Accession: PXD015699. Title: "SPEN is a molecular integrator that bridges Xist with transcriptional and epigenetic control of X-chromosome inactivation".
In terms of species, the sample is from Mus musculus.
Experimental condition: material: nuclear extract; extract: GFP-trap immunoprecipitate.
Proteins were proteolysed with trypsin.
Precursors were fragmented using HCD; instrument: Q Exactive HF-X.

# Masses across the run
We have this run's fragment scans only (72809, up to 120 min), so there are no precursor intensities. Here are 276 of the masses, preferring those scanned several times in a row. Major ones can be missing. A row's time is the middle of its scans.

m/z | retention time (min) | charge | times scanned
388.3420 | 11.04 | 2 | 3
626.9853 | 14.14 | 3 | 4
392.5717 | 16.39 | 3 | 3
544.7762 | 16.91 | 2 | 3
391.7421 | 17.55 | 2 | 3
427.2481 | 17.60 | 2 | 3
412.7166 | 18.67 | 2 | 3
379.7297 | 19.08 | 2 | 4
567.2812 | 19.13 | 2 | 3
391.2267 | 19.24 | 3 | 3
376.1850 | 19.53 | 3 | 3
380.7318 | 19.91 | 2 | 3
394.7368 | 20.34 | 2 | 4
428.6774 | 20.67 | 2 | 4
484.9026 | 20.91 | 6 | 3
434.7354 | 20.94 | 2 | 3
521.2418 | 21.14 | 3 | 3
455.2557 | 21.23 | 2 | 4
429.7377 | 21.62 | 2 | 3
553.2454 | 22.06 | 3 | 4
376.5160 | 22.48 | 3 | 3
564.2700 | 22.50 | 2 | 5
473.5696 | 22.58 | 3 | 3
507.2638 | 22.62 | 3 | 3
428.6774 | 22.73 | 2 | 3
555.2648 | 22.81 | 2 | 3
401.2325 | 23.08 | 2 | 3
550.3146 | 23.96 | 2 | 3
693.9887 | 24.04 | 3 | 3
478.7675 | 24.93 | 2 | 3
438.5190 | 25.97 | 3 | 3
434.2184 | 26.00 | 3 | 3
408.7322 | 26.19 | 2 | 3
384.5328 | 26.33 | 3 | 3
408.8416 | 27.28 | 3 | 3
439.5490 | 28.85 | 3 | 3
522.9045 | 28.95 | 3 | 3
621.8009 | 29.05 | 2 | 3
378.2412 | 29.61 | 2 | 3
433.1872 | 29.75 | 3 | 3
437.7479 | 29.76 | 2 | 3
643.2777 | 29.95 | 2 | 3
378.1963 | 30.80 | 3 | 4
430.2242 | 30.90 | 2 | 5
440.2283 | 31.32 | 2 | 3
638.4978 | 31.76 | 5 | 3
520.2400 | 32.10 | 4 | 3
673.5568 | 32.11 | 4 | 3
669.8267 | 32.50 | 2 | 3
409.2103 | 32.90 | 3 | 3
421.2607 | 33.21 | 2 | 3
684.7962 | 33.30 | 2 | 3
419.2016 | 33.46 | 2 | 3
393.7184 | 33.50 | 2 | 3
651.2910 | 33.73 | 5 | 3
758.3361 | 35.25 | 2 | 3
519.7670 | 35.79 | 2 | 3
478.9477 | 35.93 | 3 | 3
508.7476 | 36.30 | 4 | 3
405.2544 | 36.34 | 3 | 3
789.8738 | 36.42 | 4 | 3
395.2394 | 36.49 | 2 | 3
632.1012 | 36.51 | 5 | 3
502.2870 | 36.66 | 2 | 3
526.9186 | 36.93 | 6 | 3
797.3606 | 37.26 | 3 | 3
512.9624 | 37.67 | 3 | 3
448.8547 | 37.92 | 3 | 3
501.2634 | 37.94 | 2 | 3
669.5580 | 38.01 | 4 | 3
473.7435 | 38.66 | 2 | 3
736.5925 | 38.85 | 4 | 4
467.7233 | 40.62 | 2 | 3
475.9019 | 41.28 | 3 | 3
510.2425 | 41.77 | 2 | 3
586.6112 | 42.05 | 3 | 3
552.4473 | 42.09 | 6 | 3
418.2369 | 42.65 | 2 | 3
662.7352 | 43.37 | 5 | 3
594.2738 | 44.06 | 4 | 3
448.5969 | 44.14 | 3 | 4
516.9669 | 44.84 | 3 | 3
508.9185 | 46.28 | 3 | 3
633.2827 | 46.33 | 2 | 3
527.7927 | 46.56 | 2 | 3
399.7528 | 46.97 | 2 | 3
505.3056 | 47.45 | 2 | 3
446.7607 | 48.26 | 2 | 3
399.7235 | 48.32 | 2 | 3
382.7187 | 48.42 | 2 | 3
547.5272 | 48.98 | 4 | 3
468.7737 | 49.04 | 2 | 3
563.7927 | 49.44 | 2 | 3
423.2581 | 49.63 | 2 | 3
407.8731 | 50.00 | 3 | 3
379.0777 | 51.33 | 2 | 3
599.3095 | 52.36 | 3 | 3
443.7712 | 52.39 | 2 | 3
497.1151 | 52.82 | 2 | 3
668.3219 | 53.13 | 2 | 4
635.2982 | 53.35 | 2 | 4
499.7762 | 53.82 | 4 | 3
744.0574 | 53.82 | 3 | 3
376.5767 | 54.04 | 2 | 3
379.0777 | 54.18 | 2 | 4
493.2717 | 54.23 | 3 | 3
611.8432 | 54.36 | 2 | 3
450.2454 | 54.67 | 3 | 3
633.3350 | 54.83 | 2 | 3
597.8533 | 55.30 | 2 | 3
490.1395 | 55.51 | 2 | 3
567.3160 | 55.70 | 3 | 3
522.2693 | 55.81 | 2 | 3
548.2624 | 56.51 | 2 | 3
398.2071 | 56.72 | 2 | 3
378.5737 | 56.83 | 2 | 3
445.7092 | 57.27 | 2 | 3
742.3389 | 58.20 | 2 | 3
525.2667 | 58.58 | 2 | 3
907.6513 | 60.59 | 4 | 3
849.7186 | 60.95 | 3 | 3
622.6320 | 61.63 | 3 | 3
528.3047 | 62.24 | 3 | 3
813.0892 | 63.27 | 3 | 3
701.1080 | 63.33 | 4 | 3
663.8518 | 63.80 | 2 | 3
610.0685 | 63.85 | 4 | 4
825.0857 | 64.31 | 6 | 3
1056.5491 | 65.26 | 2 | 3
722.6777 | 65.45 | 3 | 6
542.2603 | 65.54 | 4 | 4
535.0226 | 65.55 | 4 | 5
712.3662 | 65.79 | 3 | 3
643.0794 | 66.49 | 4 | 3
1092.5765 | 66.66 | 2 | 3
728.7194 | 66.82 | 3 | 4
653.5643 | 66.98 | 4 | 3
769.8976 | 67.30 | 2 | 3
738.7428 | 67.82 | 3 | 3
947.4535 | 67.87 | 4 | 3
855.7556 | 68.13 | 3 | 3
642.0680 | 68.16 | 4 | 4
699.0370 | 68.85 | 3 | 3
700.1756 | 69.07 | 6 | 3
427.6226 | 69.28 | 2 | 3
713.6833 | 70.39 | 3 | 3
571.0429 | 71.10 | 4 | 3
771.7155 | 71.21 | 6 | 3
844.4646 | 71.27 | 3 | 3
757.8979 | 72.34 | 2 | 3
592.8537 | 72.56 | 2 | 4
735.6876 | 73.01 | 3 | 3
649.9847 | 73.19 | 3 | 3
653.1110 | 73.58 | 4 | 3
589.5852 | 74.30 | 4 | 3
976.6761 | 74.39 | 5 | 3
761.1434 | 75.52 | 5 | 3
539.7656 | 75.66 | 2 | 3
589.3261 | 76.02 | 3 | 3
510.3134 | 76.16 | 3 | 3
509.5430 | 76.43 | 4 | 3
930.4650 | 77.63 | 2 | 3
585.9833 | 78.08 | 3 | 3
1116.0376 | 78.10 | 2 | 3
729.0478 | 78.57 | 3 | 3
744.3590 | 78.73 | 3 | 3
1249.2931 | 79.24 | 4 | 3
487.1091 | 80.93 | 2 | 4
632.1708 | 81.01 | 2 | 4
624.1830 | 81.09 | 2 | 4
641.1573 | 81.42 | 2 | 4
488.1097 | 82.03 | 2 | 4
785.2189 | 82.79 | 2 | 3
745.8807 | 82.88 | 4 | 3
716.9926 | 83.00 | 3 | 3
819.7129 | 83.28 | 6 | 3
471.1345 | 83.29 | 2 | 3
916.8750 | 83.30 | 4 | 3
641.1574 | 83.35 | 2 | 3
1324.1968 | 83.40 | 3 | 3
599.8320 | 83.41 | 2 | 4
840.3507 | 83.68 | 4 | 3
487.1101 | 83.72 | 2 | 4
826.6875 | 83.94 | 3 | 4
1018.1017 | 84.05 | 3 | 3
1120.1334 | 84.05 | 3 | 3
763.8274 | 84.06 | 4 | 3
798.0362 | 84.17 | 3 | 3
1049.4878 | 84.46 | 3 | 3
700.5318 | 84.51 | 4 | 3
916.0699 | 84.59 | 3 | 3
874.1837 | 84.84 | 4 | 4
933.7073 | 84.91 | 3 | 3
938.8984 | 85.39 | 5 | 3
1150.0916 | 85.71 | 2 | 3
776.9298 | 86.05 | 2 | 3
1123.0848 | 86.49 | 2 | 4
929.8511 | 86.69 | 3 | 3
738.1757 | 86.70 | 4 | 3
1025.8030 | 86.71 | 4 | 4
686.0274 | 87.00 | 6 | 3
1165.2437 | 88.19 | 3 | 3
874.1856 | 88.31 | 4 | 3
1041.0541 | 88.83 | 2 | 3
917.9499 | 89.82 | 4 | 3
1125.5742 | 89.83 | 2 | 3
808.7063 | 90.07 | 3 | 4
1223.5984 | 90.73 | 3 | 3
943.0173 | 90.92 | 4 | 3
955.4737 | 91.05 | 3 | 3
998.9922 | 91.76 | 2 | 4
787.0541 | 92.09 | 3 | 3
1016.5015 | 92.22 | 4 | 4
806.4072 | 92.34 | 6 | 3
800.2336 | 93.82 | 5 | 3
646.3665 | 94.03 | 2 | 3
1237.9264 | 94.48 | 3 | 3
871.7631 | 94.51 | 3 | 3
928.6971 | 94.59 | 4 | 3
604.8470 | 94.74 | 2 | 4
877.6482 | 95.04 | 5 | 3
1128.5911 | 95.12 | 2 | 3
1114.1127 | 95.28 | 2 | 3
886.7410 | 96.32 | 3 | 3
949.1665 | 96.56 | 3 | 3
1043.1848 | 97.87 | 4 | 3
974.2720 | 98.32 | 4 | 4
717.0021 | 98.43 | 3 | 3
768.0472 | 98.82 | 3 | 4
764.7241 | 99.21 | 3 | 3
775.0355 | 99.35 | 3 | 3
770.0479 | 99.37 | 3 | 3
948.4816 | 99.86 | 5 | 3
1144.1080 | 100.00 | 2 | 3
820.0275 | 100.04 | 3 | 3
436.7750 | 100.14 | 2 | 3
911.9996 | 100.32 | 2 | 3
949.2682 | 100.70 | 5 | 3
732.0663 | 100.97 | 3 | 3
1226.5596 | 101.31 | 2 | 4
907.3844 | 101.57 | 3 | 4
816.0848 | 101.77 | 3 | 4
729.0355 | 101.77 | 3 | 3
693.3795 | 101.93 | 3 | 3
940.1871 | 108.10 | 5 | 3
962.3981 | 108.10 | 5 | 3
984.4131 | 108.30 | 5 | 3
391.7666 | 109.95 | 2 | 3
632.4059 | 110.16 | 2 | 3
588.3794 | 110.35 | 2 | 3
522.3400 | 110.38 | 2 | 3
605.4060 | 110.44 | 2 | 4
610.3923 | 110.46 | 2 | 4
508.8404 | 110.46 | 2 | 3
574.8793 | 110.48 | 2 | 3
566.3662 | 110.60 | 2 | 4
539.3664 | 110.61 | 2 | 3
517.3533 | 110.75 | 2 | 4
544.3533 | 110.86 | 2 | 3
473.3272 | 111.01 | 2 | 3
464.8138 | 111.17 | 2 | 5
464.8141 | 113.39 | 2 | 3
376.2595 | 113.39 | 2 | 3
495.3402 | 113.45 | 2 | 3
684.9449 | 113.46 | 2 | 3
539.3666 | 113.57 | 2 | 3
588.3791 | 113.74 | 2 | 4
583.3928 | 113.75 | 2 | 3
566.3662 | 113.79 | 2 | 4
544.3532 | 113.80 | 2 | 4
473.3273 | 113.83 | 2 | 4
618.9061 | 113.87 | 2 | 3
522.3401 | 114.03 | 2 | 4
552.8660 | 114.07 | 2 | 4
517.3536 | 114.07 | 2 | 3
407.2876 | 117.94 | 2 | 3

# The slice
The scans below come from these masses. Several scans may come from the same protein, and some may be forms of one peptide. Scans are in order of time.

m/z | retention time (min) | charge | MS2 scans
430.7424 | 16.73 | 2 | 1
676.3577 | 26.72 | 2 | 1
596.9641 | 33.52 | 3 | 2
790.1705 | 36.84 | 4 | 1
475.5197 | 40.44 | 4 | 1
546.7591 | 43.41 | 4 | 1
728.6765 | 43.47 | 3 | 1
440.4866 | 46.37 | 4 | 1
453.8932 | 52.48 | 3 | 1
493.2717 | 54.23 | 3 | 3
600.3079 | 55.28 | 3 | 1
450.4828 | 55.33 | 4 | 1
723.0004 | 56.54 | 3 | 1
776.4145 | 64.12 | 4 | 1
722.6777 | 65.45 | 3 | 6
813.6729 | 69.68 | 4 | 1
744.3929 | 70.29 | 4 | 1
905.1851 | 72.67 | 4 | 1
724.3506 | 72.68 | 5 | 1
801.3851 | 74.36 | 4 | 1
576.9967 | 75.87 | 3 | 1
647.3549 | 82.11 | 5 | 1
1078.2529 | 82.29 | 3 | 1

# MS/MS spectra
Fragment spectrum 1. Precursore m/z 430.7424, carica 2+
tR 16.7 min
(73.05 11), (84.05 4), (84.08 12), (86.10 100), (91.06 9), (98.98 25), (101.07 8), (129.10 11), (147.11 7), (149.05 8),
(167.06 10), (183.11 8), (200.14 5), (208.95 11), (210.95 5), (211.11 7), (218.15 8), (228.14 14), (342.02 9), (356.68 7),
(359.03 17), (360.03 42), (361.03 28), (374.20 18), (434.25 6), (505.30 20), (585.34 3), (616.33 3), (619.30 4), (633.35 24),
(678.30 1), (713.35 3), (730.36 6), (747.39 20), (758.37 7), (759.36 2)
What each peak is: 84.05 immonium Q-NH3, 84.08 immonium K-NH3, 86.10 immonium L/I, 101.07 immonium Q, 129.10 y1-H2O, 147.11 y1, 200.14 a2, 211.11 b2-NH3, 228.14 b2, 374.20 y6^2, 434.25 y3, 505.30 y4, 616.33 y5-NH3, 633.35 y5, 730.36 y6-NH3, 747.39 y6
Potential peptides:
1. INQAMRK [99%]

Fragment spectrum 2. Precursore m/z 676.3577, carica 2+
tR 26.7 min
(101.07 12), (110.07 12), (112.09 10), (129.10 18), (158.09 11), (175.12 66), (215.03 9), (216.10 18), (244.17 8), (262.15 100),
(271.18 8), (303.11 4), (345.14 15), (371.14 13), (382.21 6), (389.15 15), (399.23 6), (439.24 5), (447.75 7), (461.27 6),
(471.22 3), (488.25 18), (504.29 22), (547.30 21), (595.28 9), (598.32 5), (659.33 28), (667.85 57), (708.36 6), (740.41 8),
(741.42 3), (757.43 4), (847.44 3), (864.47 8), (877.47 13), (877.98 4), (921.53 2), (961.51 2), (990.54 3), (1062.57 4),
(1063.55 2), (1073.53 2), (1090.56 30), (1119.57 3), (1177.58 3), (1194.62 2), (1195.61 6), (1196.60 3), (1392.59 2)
What each peak is: 101.07 immonium Q, 110.07 immonium H, 112.09 immonium R-NH3, 158.09 y1-NH3, 175.12 y1, 216.10 b2, 262.15 y2, 345.14 b3, 439.24 y7-NH3^2, 447.75 y7^2, 471.22 y4-NH3, 488.25 y4, 504.29 y8^2, 595.28 b5, 667.85 parent-NH3^2, 708.36 b6, 740.41 y6-NH3, 757.43 y6, 847.44 b7-NH3, 864.47 b7, 877.47 y7-NH3, 961.51 b8, 990.54 y8-NH3, 1062.57 a9, 1073.53 b9-NH3, 1090.56 b9, 1177.58 b10
Potential peptides:
1. SQELHLRPESR [99%]

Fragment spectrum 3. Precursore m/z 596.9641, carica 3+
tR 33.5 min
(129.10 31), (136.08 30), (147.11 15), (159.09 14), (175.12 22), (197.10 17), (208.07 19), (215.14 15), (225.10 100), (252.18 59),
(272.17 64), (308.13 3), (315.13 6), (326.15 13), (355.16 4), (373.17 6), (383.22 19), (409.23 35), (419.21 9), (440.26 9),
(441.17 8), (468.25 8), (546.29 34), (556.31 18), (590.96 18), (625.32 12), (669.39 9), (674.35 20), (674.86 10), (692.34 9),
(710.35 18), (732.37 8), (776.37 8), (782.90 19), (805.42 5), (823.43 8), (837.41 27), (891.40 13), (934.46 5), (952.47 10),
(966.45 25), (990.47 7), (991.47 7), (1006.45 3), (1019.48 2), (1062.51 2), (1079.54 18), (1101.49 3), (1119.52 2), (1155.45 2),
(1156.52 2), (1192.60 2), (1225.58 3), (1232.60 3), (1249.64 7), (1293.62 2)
What each peak is: 136.08 immonium Y, 175.12 y1, 197.10 a2, 225.10 b2, 272.17 y2, 308.13 b3-H2O, 326.15 b3, 373.17 internal TDVG, 409.23 y3, 419.21 y6^2, 441.17 b4, 546.29 y4, 590.96 parent-H2O^3, 625.32 y10^2, 674.35 y5, 674.86 y11^2, 692.34 b7-H2O, 710.35 b7, 732.37 y12^2, 782.90 y13^2, 805.42 b8-H2O, 823.43 b8, 837.41 y6, 934.46 b9-H2O, 952.47 b9, 966.45 y7, 1062.51 y8-NH3, 1079.54 y8, 1225.58 b11-H2O, 1249.64 y10
Potential peptides:
1. SHTDVGLLEYQHHPR [99%]

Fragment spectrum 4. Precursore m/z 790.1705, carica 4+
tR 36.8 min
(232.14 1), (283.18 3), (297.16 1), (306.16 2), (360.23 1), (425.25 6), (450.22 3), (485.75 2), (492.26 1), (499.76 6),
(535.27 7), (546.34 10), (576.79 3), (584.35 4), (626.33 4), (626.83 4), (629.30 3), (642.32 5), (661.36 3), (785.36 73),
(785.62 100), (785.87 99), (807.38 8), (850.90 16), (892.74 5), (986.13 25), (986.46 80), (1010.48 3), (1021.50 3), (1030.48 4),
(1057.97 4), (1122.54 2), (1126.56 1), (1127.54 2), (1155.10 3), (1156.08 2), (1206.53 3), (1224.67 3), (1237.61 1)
What each peak is: 425.25 y8^2, 492.26 b10^2, 584.35 y5, 1126.56 b21^2, 1155.10 b22^2, 1224.67 b12, 1237.61 y12
Potential peptides:
1. RIVTAAGAENIQKPDEKVDESGPPAPSKPR [60%]
2. another sequence or form [40%]

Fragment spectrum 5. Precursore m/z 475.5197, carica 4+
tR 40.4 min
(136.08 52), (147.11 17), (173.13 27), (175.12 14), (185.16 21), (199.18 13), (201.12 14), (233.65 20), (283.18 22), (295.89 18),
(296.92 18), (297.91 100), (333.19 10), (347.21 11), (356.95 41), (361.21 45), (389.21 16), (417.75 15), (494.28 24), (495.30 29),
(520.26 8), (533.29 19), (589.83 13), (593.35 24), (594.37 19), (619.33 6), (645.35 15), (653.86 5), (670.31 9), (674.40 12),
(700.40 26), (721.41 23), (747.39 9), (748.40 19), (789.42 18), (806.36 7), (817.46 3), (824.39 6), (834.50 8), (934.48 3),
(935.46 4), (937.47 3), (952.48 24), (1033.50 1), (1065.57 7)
What each peak is: 136.08 immonium Y, 147.11 y1, 173.13 internal SI-CO, 201.12 internal SI, 361.21 b6^2, 417.75 b7^2, 494.28 b4, 533.29 y8^2, 589.83 y9^2, 593.35 b5, 645.35 y10-NH3^2, 653.86 y10^2, 674.40 y5, 721.41 b6, 789.42 y6, 817.46 b7-NH3, 834.50 b7, 934.48 y7-H2O, 935.46 y7-NH3, 952.48 y7, 1065.57 y8
Potential peptides:
1. HRSIVQIIYDENRKK [50%]
2. HRSLVQIIYDENRKK [50%]

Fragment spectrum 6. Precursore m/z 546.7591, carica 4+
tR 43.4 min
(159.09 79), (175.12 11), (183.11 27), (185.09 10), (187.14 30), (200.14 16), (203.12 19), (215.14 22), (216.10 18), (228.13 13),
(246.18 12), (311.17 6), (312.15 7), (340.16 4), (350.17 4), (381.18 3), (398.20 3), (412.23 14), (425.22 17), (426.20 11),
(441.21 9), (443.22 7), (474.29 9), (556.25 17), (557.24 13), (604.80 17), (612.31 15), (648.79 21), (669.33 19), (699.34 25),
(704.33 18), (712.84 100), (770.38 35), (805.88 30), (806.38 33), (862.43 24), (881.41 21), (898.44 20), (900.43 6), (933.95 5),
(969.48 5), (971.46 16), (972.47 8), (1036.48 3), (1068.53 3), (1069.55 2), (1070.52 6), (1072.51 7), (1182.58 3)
What each peak is: 159.09 immonium W, 200.14 a2, 216.10 internal TN, 228.13 b2, 311.17 b3-H2O, 312.15 b3-NH3, 398.20 y6^2, 425.22 b4-H2O, 426.20 b4-NH3, 443.22 b4, 556.25 b5-H2O, 557.24 b5-NH3, 604.80 y9^2, 669.33 y10^2, 704.33 y11-NH3^2, 712.84 y11^2, 805.88 y12^2, 806.38 y12^2 M+1
Potential peptides:
1. QVTNMWSEQERDTFREK [90%]

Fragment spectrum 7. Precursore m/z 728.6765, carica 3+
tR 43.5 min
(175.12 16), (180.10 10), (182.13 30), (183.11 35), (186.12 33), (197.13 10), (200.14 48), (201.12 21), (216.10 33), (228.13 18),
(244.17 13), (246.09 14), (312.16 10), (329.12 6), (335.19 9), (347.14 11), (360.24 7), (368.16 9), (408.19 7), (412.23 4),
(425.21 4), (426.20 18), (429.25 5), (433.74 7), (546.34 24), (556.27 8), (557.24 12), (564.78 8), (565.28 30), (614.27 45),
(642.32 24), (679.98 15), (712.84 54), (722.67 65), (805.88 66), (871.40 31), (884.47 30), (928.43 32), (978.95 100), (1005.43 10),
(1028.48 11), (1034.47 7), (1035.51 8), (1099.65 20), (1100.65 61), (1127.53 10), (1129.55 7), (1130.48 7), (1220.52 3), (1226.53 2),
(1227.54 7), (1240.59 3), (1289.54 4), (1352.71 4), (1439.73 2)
The same neutral mass as scan 6, in a different charge state and at about the same time. Recurring here: scan 6's b2, y11^2 and y12^2.
What each peak is: 183.11 internal VT-H2O, 200.14 a2, 201.12 internal VT, 216.10 internal TN, 228.13 b2, 246.09 internal NM, 312.16 b3-NH3, 347.14 internal TNM, 425.21 b4-H2O, 426.20 b4-NH3, 557.24 b5-NH3, 712.84 y11^2, 722.67 parent-H2O^3, 805.88 y12^2, 871.40 y13^2, 928.43 y14^2, 978.95 y15^2, 1028.48 y16^2
Potential peptides:
1. QVTNMWSEQERDTFREK [90%]

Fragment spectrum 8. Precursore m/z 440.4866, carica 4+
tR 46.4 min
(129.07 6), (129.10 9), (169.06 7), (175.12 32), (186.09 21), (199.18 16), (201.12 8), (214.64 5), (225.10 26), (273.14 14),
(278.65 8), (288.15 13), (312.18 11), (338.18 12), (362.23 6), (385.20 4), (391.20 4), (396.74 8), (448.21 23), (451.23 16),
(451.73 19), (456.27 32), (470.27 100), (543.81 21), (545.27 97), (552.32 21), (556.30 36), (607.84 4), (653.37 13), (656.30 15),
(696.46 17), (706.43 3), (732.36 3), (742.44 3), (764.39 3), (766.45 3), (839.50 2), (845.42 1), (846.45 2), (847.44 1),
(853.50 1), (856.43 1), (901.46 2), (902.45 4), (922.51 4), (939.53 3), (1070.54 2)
What each peak is: 175.12 y1, 201.12 internal SL, 273.14 y5^2, 362.23 b6^2, 391.20 y3, 396.74 b7-H2O^2, 448.21 y4, 470.27 b8^2, 543.81 b9^2, 545.27 y5, 607.84 b10^2, 656.30 y6-NH3, 706.43 b6-NH3, 922.51 b8-NH3, 939.53 b8
Potential peptides:
1. RRPSLLSEFQPGSER [99%]

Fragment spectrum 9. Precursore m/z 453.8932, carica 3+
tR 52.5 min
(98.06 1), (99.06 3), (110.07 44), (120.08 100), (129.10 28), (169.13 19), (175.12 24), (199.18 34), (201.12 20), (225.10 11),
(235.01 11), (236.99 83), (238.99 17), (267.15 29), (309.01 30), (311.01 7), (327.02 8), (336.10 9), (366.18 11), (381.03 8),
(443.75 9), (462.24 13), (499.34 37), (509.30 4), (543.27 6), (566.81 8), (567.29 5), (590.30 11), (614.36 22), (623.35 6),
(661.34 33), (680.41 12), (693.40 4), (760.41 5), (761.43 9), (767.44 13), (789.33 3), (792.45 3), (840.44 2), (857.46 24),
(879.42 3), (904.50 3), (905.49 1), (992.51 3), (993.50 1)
What each peak is: 175.12 y1, 462.24 y3, 590.30 y4, 661.34 y5, 760.41 y6, 840.44 y7-NH3, 857.46 y7
Potential peptides:
1. [Acetyl]-SGSTQPVAQTWR [99%]

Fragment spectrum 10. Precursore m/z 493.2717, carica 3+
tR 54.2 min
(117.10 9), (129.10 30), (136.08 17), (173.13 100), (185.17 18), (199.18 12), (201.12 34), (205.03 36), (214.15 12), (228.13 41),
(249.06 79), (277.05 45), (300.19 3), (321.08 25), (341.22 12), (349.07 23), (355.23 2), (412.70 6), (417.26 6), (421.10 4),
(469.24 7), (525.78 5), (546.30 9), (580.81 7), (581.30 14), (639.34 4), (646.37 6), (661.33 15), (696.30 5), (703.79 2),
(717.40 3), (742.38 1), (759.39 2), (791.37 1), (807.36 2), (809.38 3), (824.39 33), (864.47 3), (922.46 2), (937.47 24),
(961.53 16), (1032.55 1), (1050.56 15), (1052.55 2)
What each peak is: 129.10 y1-H2O, 136.08 immonium Y, 173.13 a2, 201.12 b2, 228.13 internal VQ, 300.19 b3, 341.22 internal IVQ, 355.23 internal QII, 412.70 y6^2, 417.26 y3, 469.24 y7^2, 525.78 y8^2, 546.30 y4, 580.81 y9-H2O^2, 581.30 y9-NH3^2, 639.34 y10^2, 661.33 y5, 807.36 y6-NH3, 824.39 y6, 937.47 y7, 1032.55 y8-H2O, 1050.56 y8
Potential peptides:
1. SIVQIIYDENRK [50%]
2. SLVQIIYDENRK [50%]

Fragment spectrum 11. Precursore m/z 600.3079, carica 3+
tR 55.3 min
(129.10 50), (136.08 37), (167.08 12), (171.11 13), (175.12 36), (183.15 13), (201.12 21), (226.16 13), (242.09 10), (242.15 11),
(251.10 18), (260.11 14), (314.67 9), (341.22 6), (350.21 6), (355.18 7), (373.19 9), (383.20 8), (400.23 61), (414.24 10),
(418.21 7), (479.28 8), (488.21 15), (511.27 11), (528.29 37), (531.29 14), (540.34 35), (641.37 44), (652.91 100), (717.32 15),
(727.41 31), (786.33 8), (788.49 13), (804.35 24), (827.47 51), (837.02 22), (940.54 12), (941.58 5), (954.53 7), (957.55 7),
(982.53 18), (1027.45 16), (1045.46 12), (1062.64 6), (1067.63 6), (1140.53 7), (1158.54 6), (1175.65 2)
What each peak is: 136.08 immonium Y, 175.12 y1, 251.10 a2, 383.20 y3-NH3, 400.23 y3, 511.27 y4-NH3, 528.29 y4, 641.37 y5, 717.32 b6, 786.33 b7-H2O, 804.35 b7, 1027.45 b10-H2O, 1045.46 b10, 1140.53 b11-H2O, 1158.54 b11
Potential peptides:
1. DYTSHLSPGSIIQPQR [90%]

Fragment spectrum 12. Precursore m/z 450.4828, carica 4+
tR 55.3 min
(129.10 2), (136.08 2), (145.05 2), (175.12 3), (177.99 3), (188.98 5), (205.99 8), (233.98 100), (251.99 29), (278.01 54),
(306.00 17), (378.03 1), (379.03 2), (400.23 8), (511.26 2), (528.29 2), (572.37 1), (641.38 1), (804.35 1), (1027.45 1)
The same neutral mass as scan 11, in a different charge state and at about the same time. The peaks in common include scan 11's b7, y1, y3, y4 and y5.
What each peak is: 136.08 immonium Y, 175.12 y1, 400.23 y3, 511.26 y4-NH3, 528.29 y4, 641.38 y5, 804.35 b7, 1027.45 b10-H2O
Potential peptides:
1. DYTSHLSPGSIIQPQR [90%]

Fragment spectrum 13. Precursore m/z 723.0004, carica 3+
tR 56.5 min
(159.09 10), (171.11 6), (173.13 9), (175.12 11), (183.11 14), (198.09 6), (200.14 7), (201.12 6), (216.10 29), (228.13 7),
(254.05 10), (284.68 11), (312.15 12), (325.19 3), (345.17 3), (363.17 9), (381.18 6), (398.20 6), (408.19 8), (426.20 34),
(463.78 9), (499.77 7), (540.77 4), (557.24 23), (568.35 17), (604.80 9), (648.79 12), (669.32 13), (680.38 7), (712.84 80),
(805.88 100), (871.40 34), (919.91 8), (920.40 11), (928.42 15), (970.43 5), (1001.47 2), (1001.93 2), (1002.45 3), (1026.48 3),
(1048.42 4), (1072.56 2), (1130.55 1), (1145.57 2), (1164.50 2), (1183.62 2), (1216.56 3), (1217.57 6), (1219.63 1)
Relative to scan 6, this peptide measures about 17.03 Da lighter. Shared peaks include that scan's y6^2, y9^2, y10^2, y11^2 and y12^2. Shifted by that mass: that scan's b4 to 426.20.
What each peak is: 159.09 immonium W, 173.13 internal VT-CO, 183.11 a2, 198.09 internal TN-H2O, 201.12 internal VT, 216.10 internal TN, 312.15 b3, 398.20 y6^2, 408.19 b4-H2O, 426.20 b4, 540.77 y8^2, 557.24 b5, 604.80 y9^2, 669.32 y10^2, 712.84 y11^2, 805.88 y12^2, 871.40 y13^2, 919.91 y14-NH3^2, 928.42 y14^2, 970.43 y15-NH3^2, 1001.93 b16-H2O^2
Potential peptides:
1. [Gln->pyro-Glu]-QVTNMWSEQERDTFREK [99%]

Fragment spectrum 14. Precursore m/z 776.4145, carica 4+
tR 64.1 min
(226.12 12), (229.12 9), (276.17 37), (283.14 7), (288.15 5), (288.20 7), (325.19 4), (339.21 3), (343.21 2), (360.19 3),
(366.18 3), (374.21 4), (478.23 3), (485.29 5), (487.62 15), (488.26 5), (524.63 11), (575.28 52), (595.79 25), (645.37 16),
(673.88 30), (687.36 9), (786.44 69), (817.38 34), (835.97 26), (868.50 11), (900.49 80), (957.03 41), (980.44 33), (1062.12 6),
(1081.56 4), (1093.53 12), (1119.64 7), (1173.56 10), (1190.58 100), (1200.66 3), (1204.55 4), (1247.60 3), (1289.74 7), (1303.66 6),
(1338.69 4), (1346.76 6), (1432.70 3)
What each peak is: 226.12 internal PQ, 229.12 internal VE, 276.17 y2, 283.14 internal GPQ, 288.15 y5^2, 325.19 internal PQV, 374.21 internal PLY, 478.23 y4, 524.63 b15^3, 575.28 y5, 595.79 y10^2, 645.37 b12^2, 673.88 b13^2, 786.44 b15^2, 817.38 y7, 835.97 b16^2, 900.49 b17^2, 957.03 b18^2, 980.44 y8, 1093.53 y9, 1173.56 y10-NH3, 1190.58 y10, 1200.66 b22^2, 1289.74 b12, 1303.66 y11, 1346.76 b13, 1432.70 y12
Potential peptides:
1. KAEAAHRILEGLGPQVELPLYNQPSDTR [99%]

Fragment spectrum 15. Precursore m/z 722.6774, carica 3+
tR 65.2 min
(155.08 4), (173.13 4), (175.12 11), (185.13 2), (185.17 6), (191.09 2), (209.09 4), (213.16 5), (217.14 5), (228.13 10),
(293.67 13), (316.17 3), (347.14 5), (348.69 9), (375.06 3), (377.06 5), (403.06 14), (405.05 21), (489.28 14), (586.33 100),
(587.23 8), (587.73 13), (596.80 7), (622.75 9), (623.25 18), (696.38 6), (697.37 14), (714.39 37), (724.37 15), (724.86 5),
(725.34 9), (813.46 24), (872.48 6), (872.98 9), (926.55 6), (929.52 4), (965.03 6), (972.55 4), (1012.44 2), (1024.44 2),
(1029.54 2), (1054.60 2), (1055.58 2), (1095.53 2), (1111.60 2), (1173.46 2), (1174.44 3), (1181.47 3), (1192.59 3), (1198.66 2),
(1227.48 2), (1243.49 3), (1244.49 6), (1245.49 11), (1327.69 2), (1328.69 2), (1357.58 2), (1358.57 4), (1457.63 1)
What each peak is: no assignments
Potential peptides: unidentified

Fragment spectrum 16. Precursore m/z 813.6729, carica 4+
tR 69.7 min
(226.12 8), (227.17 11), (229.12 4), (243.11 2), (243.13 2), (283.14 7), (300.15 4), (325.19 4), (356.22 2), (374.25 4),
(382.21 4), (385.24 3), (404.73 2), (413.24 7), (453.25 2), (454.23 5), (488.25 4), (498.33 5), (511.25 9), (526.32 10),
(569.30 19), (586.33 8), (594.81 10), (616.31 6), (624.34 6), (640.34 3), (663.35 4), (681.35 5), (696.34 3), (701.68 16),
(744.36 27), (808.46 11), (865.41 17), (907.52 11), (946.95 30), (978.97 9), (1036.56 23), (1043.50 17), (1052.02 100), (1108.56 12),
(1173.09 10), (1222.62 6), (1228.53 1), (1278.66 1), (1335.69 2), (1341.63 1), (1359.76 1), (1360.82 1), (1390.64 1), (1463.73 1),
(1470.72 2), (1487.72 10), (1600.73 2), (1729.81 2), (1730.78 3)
What each peak is: 226.12 internal PQ, 227.17 b2, 229.12 internal VE, 243.11 internal NQ, 243.13 internal LE, 283.14 internal GPQ, 300.15 internal LEG, 325.19 internal PQV, 356.22 b3, 382.21 internal GPQV, 385.24 a4, 413.24 b4, 454.23 internal PQVE, 488.25 internal PLYN, 498.33 a5, 526.32 b5, 594.81 y9^2, 616.31 internal PLYNQ, 640.34 y5, 701.68 y17^3, 744.36 y12^2, 808.46 b8, 865.41 y14^2, 907.52 b9, 946.95 y15^2, 1036.56 b10, 1043.50 y17-NH3^2, 1052.02 y17^2, 1108.56 y18^2, 1173.09 y19^2, 1222.62 y20^2, 1487.72 y12, 1729.81 y14
Potential peptides:
1. ILEGLGPQVELPLYNQPSDTRQYHENIK [90%]

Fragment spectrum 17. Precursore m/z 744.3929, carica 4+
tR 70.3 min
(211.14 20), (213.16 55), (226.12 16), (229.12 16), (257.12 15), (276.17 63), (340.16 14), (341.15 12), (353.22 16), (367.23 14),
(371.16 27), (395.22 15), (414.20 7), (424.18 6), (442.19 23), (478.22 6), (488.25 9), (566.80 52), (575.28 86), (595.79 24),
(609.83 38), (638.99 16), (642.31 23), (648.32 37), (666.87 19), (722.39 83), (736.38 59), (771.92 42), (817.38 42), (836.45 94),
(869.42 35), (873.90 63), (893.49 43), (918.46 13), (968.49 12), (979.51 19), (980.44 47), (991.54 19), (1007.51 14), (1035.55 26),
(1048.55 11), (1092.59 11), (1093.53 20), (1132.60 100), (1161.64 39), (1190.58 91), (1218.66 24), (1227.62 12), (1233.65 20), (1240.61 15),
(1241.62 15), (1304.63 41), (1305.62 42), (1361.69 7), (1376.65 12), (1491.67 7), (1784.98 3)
Against scan 14, the neutral mass is about 128.09 Da lighter. Shared peaks include that scan's y2, y4, y5, y7, y8, y9, y10 and y10^2. Shifted by that mass, divided by the ion's charge: that scan's b12 to 1161.64 (b11 here), b13 to 1218.66 (b12 here), b13^2 to 609.83 (b12^2 here), b15^2 to 722.39 (b14^2 here), b16^2 to 771.92 (b15^2 here).
What each peak is: 211.14 internal LP, 226.12 internal PQ, 229.12 internal VE, 276.17 y2, 340.16 internal NQP, 478.22 y4, 488.25 internal PLYN, 575.28 y5, 595.79 y10^2, 609.83 b12^2, 722.39 b14^2, 771.92 b15^2, 817.38 y7, 836.45 b16^2, 980.44 y8, 1048.55 b10, 1093.53 y9, 1161.64 b11, 1190.58 y10, 1218.66 b12, 1784.98 b17
Potential peptides:
1. AEAAHRILEGLGPQVELPLYNQPSDTR [99%]

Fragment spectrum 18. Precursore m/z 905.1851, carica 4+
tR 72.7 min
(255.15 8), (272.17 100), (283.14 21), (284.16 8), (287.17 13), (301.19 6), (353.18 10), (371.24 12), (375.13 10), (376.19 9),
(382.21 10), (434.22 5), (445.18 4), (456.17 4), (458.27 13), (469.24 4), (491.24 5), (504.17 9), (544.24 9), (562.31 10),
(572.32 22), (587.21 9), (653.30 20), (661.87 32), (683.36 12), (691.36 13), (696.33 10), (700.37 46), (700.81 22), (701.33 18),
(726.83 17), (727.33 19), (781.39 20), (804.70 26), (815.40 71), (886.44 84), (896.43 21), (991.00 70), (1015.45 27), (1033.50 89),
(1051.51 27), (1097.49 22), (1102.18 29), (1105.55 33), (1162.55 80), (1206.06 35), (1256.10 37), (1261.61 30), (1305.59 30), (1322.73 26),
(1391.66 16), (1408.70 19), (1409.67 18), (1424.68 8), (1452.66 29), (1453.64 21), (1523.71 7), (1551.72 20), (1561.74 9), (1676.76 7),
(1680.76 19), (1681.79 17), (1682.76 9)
What each peak is: 434.22 y3, 562.31 y4, 691.36 y5, 696.33 y11^2, 700.81 b14^2, 781.39 y13^2, 886.44 y15-H2O^2, 1051.51 y18-NH3^2, 1391.66 y11, 1561.74 y13, 1676.76 y14
Potential peptides:
1. GSGLSMSAARSEHEVSEIIDGLSEQENLEKQMR [60%]
2. another sequence or form [40%]

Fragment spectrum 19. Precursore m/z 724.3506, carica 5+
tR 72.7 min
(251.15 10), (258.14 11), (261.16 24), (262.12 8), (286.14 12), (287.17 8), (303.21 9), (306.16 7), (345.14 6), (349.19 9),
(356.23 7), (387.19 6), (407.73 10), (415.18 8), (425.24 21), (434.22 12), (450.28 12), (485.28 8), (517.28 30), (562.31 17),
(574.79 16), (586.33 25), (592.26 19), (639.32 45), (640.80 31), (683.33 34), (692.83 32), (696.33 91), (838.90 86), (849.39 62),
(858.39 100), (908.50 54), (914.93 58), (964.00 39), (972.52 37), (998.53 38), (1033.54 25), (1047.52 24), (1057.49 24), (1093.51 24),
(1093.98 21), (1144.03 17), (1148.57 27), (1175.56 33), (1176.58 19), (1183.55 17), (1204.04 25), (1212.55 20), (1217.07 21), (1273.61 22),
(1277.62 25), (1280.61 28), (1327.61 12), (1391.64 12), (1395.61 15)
What each peak is: 258.14 internal SGL, 286.14 internal IDG, 306.16 y2, 345.14 internal SEQ, 387.19 internal GLSE, 434.22 y3, 562.31 y4, 696.33 y11^2, 838.90 y14^2, 849.39 b17-H2O^2, 858.39 b17^2, 914.93 b18^2, 1047.52 y8, 1057.49 b21^2
Potential peptides:
1. GSGLSMSAARSEHEVSEIIDGLSEQENLEKQMR [90%]

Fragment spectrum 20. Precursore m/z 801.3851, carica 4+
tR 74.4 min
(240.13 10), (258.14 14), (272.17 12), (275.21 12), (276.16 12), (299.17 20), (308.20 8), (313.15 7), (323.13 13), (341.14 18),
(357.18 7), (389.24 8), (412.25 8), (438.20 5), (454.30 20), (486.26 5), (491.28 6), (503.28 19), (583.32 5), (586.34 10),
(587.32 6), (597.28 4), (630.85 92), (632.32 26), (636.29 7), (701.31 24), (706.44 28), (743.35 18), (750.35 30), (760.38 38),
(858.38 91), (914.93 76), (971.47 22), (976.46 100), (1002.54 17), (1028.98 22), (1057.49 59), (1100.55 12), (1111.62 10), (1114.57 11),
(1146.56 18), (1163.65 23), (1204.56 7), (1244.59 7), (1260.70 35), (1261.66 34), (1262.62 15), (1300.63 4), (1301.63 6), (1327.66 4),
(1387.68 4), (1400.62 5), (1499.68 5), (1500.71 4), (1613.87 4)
Against scan 19, this peptide measures about 415.21 Da lighter. Recurring here: scan 19's b17^2, b18^2 and b21^2. Moved by the same mass: scan 19's y8 to 632.32 (y5 here).
What each peak is: 258.14 y2-H2O, 276.16 y2, 357.18 internal ENL, 389.24 y3, 486.26 y4-NH3, 503.28 y4, 632.32 y5, 636.29 b13^2, 743.35 y6-NH3, 750.35 b15^2, 760.38 y6, 858.38 b17^2, 914.93 b18^2, 971.47 b19^2, 976.46 y8, 1028.98 b20^2, 1057.49 b21^2, 1146.56 y10, 1400.62 b14, 1499.68 b15
Potential peptides:
1. GSGLSMSAARSEHEVSEIIDGLSEQENLEK [90%]

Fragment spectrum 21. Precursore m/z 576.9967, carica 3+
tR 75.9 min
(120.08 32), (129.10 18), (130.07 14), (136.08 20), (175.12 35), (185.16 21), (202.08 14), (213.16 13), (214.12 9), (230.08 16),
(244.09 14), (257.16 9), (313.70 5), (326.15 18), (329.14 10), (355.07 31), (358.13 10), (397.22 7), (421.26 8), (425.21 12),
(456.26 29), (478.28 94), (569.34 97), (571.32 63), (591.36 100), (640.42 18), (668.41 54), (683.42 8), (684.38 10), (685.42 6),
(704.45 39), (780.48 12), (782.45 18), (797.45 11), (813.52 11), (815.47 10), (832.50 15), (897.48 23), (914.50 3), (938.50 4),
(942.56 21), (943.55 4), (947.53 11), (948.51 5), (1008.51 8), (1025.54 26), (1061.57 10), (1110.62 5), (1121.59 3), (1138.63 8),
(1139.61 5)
What each peak is: 120.08 immonium F, 175.12 y1, 185.16 internal LV-CO, 202.08 internal ND-CO, 213.16 internal LV, 214.12 internal VN, 230.08 internal ND, 244.09 internal DQ, 257.16 y2-NH3, 329.14 internal VND, 358.13 internal NDQ, 421.26 y3, 456.26 b4, 478.28 y4, 569.34 b5, 571.32 parent-NH3^3, 591.36 y5, 640.42 a6, 668.41 b6, 704.45 y6, 782.45 b7, 815.47 y7-NH3, 832.50 y7, 897.48 b8, 947.53 y8, 1008.51 b9-NH3, 1025.54 b9, 1061.57 y9, 1121.59 b10-NH3, 1138.63 b10
Potential peptides:
1. RDLALVNDQLLGFVR [99%]

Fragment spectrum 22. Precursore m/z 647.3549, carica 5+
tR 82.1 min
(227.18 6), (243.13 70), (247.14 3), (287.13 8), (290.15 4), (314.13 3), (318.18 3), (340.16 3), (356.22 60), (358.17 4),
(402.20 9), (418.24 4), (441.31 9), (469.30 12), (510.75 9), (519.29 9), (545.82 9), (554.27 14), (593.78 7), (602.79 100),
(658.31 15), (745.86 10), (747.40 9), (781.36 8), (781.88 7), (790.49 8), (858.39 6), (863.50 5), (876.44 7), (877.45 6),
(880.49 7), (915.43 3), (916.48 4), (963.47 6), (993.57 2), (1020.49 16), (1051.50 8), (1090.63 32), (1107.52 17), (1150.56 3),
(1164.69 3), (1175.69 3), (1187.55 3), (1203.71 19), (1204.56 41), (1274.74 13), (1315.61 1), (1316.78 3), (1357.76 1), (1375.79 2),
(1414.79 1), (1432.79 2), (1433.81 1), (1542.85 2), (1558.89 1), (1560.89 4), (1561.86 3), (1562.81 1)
What each peak is: 227.18 internal LL, 243.13 b2, 287.13 internal TGQ, 290.15 y2, 314.13 internal PDT, 356.22 b3, 358.17 internal ATGQ, 402.20 y11^3, 418.24 y3, 441.31 a4, 469.30 b4, 510.75 y9^2, 519.29 y4, 554.27 y10^2, 593.78 y11-H2O^2, 602.79 y11^2, 658.31 y12-NH3^2, 745.86 y14^2, 747.40 y6, 863.50 b16-NH3^2, 876.44 y7, 963.47 y8, 1020.49 y9, 1107.52 y10, 1164.69 b10, 1187.55 y11-NH3, 1204.56 y11, 1315.61 y12-NH3, 1558.89 b14
Potential peptides:
1. LELLPDTLLRPSPLLATGQPSGSEDLTKDR [99%]

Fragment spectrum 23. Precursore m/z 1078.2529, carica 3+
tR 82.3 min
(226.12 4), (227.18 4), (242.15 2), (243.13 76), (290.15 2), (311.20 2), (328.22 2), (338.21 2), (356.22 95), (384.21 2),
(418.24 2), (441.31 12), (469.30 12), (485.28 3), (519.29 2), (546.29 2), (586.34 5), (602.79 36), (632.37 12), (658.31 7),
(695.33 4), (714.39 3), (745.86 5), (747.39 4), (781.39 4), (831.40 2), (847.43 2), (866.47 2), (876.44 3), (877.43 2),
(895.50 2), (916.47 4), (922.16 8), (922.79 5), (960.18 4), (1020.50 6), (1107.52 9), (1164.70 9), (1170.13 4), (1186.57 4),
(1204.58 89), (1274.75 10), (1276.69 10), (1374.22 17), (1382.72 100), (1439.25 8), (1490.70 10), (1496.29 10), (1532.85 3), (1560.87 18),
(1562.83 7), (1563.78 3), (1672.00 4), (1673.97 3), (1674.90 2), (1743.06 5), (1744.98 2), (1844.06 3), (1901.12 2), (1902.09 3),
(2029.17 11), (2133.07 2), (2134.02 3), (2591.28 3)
Same neutral mass as scan 22, at another charge and at about the same time. Recurring here: scan 22's y4, y6, y7, y9, y10, y11, y11^2 and y14^2.
What each peak is: 226.12 internal QP, 227.18 internal LL, 243.13 b2, 290.15 y2, 328.22 a3, 338.21 b3-H2O, 356.22 b3, 418.24 y3, 441.31 a4, 469.30 b4, 519.29 y4, 602.79 y11^2, 632.37 y5, 658.31 y12-NH3^2, 695.33 y13^2, 745.86 y14^2, 747.39 y6, 876.44 y7, 895.50 b8, 1020.50 y9, 1107.52 y10, 1164.70 b10, 1186.57 y11-H2O, 1204.58 y11, 1276.69 y24^2, 1374.22 y26-NH3^2, 1382.72 y26^2, 1439.25 y27^2, 1490.70 y14, 1672.00 b15, 1743.06 b16, 1844.06 b17, 1901.12 b18, 2029.17 b19
Potential peptides:
1. LELLPDTLLRPSPLLATGQPSGSEDLTKDR [99%]

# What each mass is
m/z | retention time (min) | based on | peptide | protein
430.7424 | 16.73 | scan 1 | INQAMRK | Ncor2
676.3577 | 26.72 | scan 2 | SQELHLRPESR | Ncor2
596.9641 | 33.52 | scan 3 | SHTDVGLLEYQHHPR | Ncor2
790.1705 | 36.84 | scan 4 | RIVTAAGAENIQKPDEKVDESGPPAPSKPR (uncertain) | Pds5a, if the peptide is right
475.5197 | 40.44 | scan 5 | HRSIVQIIYDENRKK (I or L uncertain) | Ncor2 (or a close relative)
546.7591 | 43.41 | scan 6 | QVTNMWSEQERDTFREK | Ncor2
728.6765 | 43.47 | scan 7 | QVTNMWSEQERDTFREK | Ncor2
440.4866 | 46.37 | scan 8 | RRPSLLSEFQPGSER | Ncor2
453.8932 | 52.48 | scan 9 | [Acetyl]-SGSTQPVAQTWR | Ncor2
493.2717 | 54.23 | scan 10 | SIVQIIYDENRK (I or L uncertain) | Ncor2 (or a close relative)
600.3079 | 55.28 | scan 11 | DYTSHLSPGSIIQPQR | Ncor2
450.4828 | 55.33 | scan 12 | DYTSHLSPGSIIQPQR | Ncor2
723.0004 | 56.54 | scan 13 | [Gln->pyro-Glu]-QVTNMWSEQERDTFREK | Ncor2
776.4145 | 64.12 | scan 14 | KAEAAHRILEGLGPQVELPLYNQPSDTR | Ncor2
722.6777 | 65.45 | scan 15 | no label | -
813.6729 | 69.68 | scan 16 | ILEGLGPQVELPLYNQPSDTRQYHENIK | Ncor2
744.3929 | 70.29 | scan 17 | AEAAHRILEGLGPQVELPLYNQPSDTR | Ncor2
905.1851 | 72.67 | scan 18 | GSGLSMSAARSEHEVSEIIDGLSEQENLEKQMR (uncertain) | Ncor2, if the peptide is right
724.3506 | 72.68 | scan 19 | GSGLSMSAARSEHEVSEIIDGLSEQENLEKQMR | Ncor2
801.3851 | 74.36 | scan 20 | GSGLSMSAARSEHEVSEIIDGLSEQENLEK | Ncor2
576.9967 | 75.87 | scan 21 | RDLALVNDQLLGFVR | Pds5a
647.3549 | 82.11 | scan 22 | LELLPDTLLRPSPLLATGQPSGSEDLTKDR | Ncor2
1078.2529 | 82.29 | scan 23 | LELLPDTLLRPSPLLATGQPSGSEDLTKDR | Ncor2

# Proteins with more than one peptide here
- Scans 1, 2, 3, 5, 6, 7, 8, 9, 10, 11, 12, 13, 14, 16, 17, 19, 20, 22 and 23: 15 peptides of Nuclear receptor corepressor 2 (Ncor2, Q9WU42). These scans cover residues 2-13, 33-89, 110-139, 223-278, 358-390 and 427-443 of its 2472 residues. 2 of the peptides could also come from a close relative. Scan 18 may belong here too.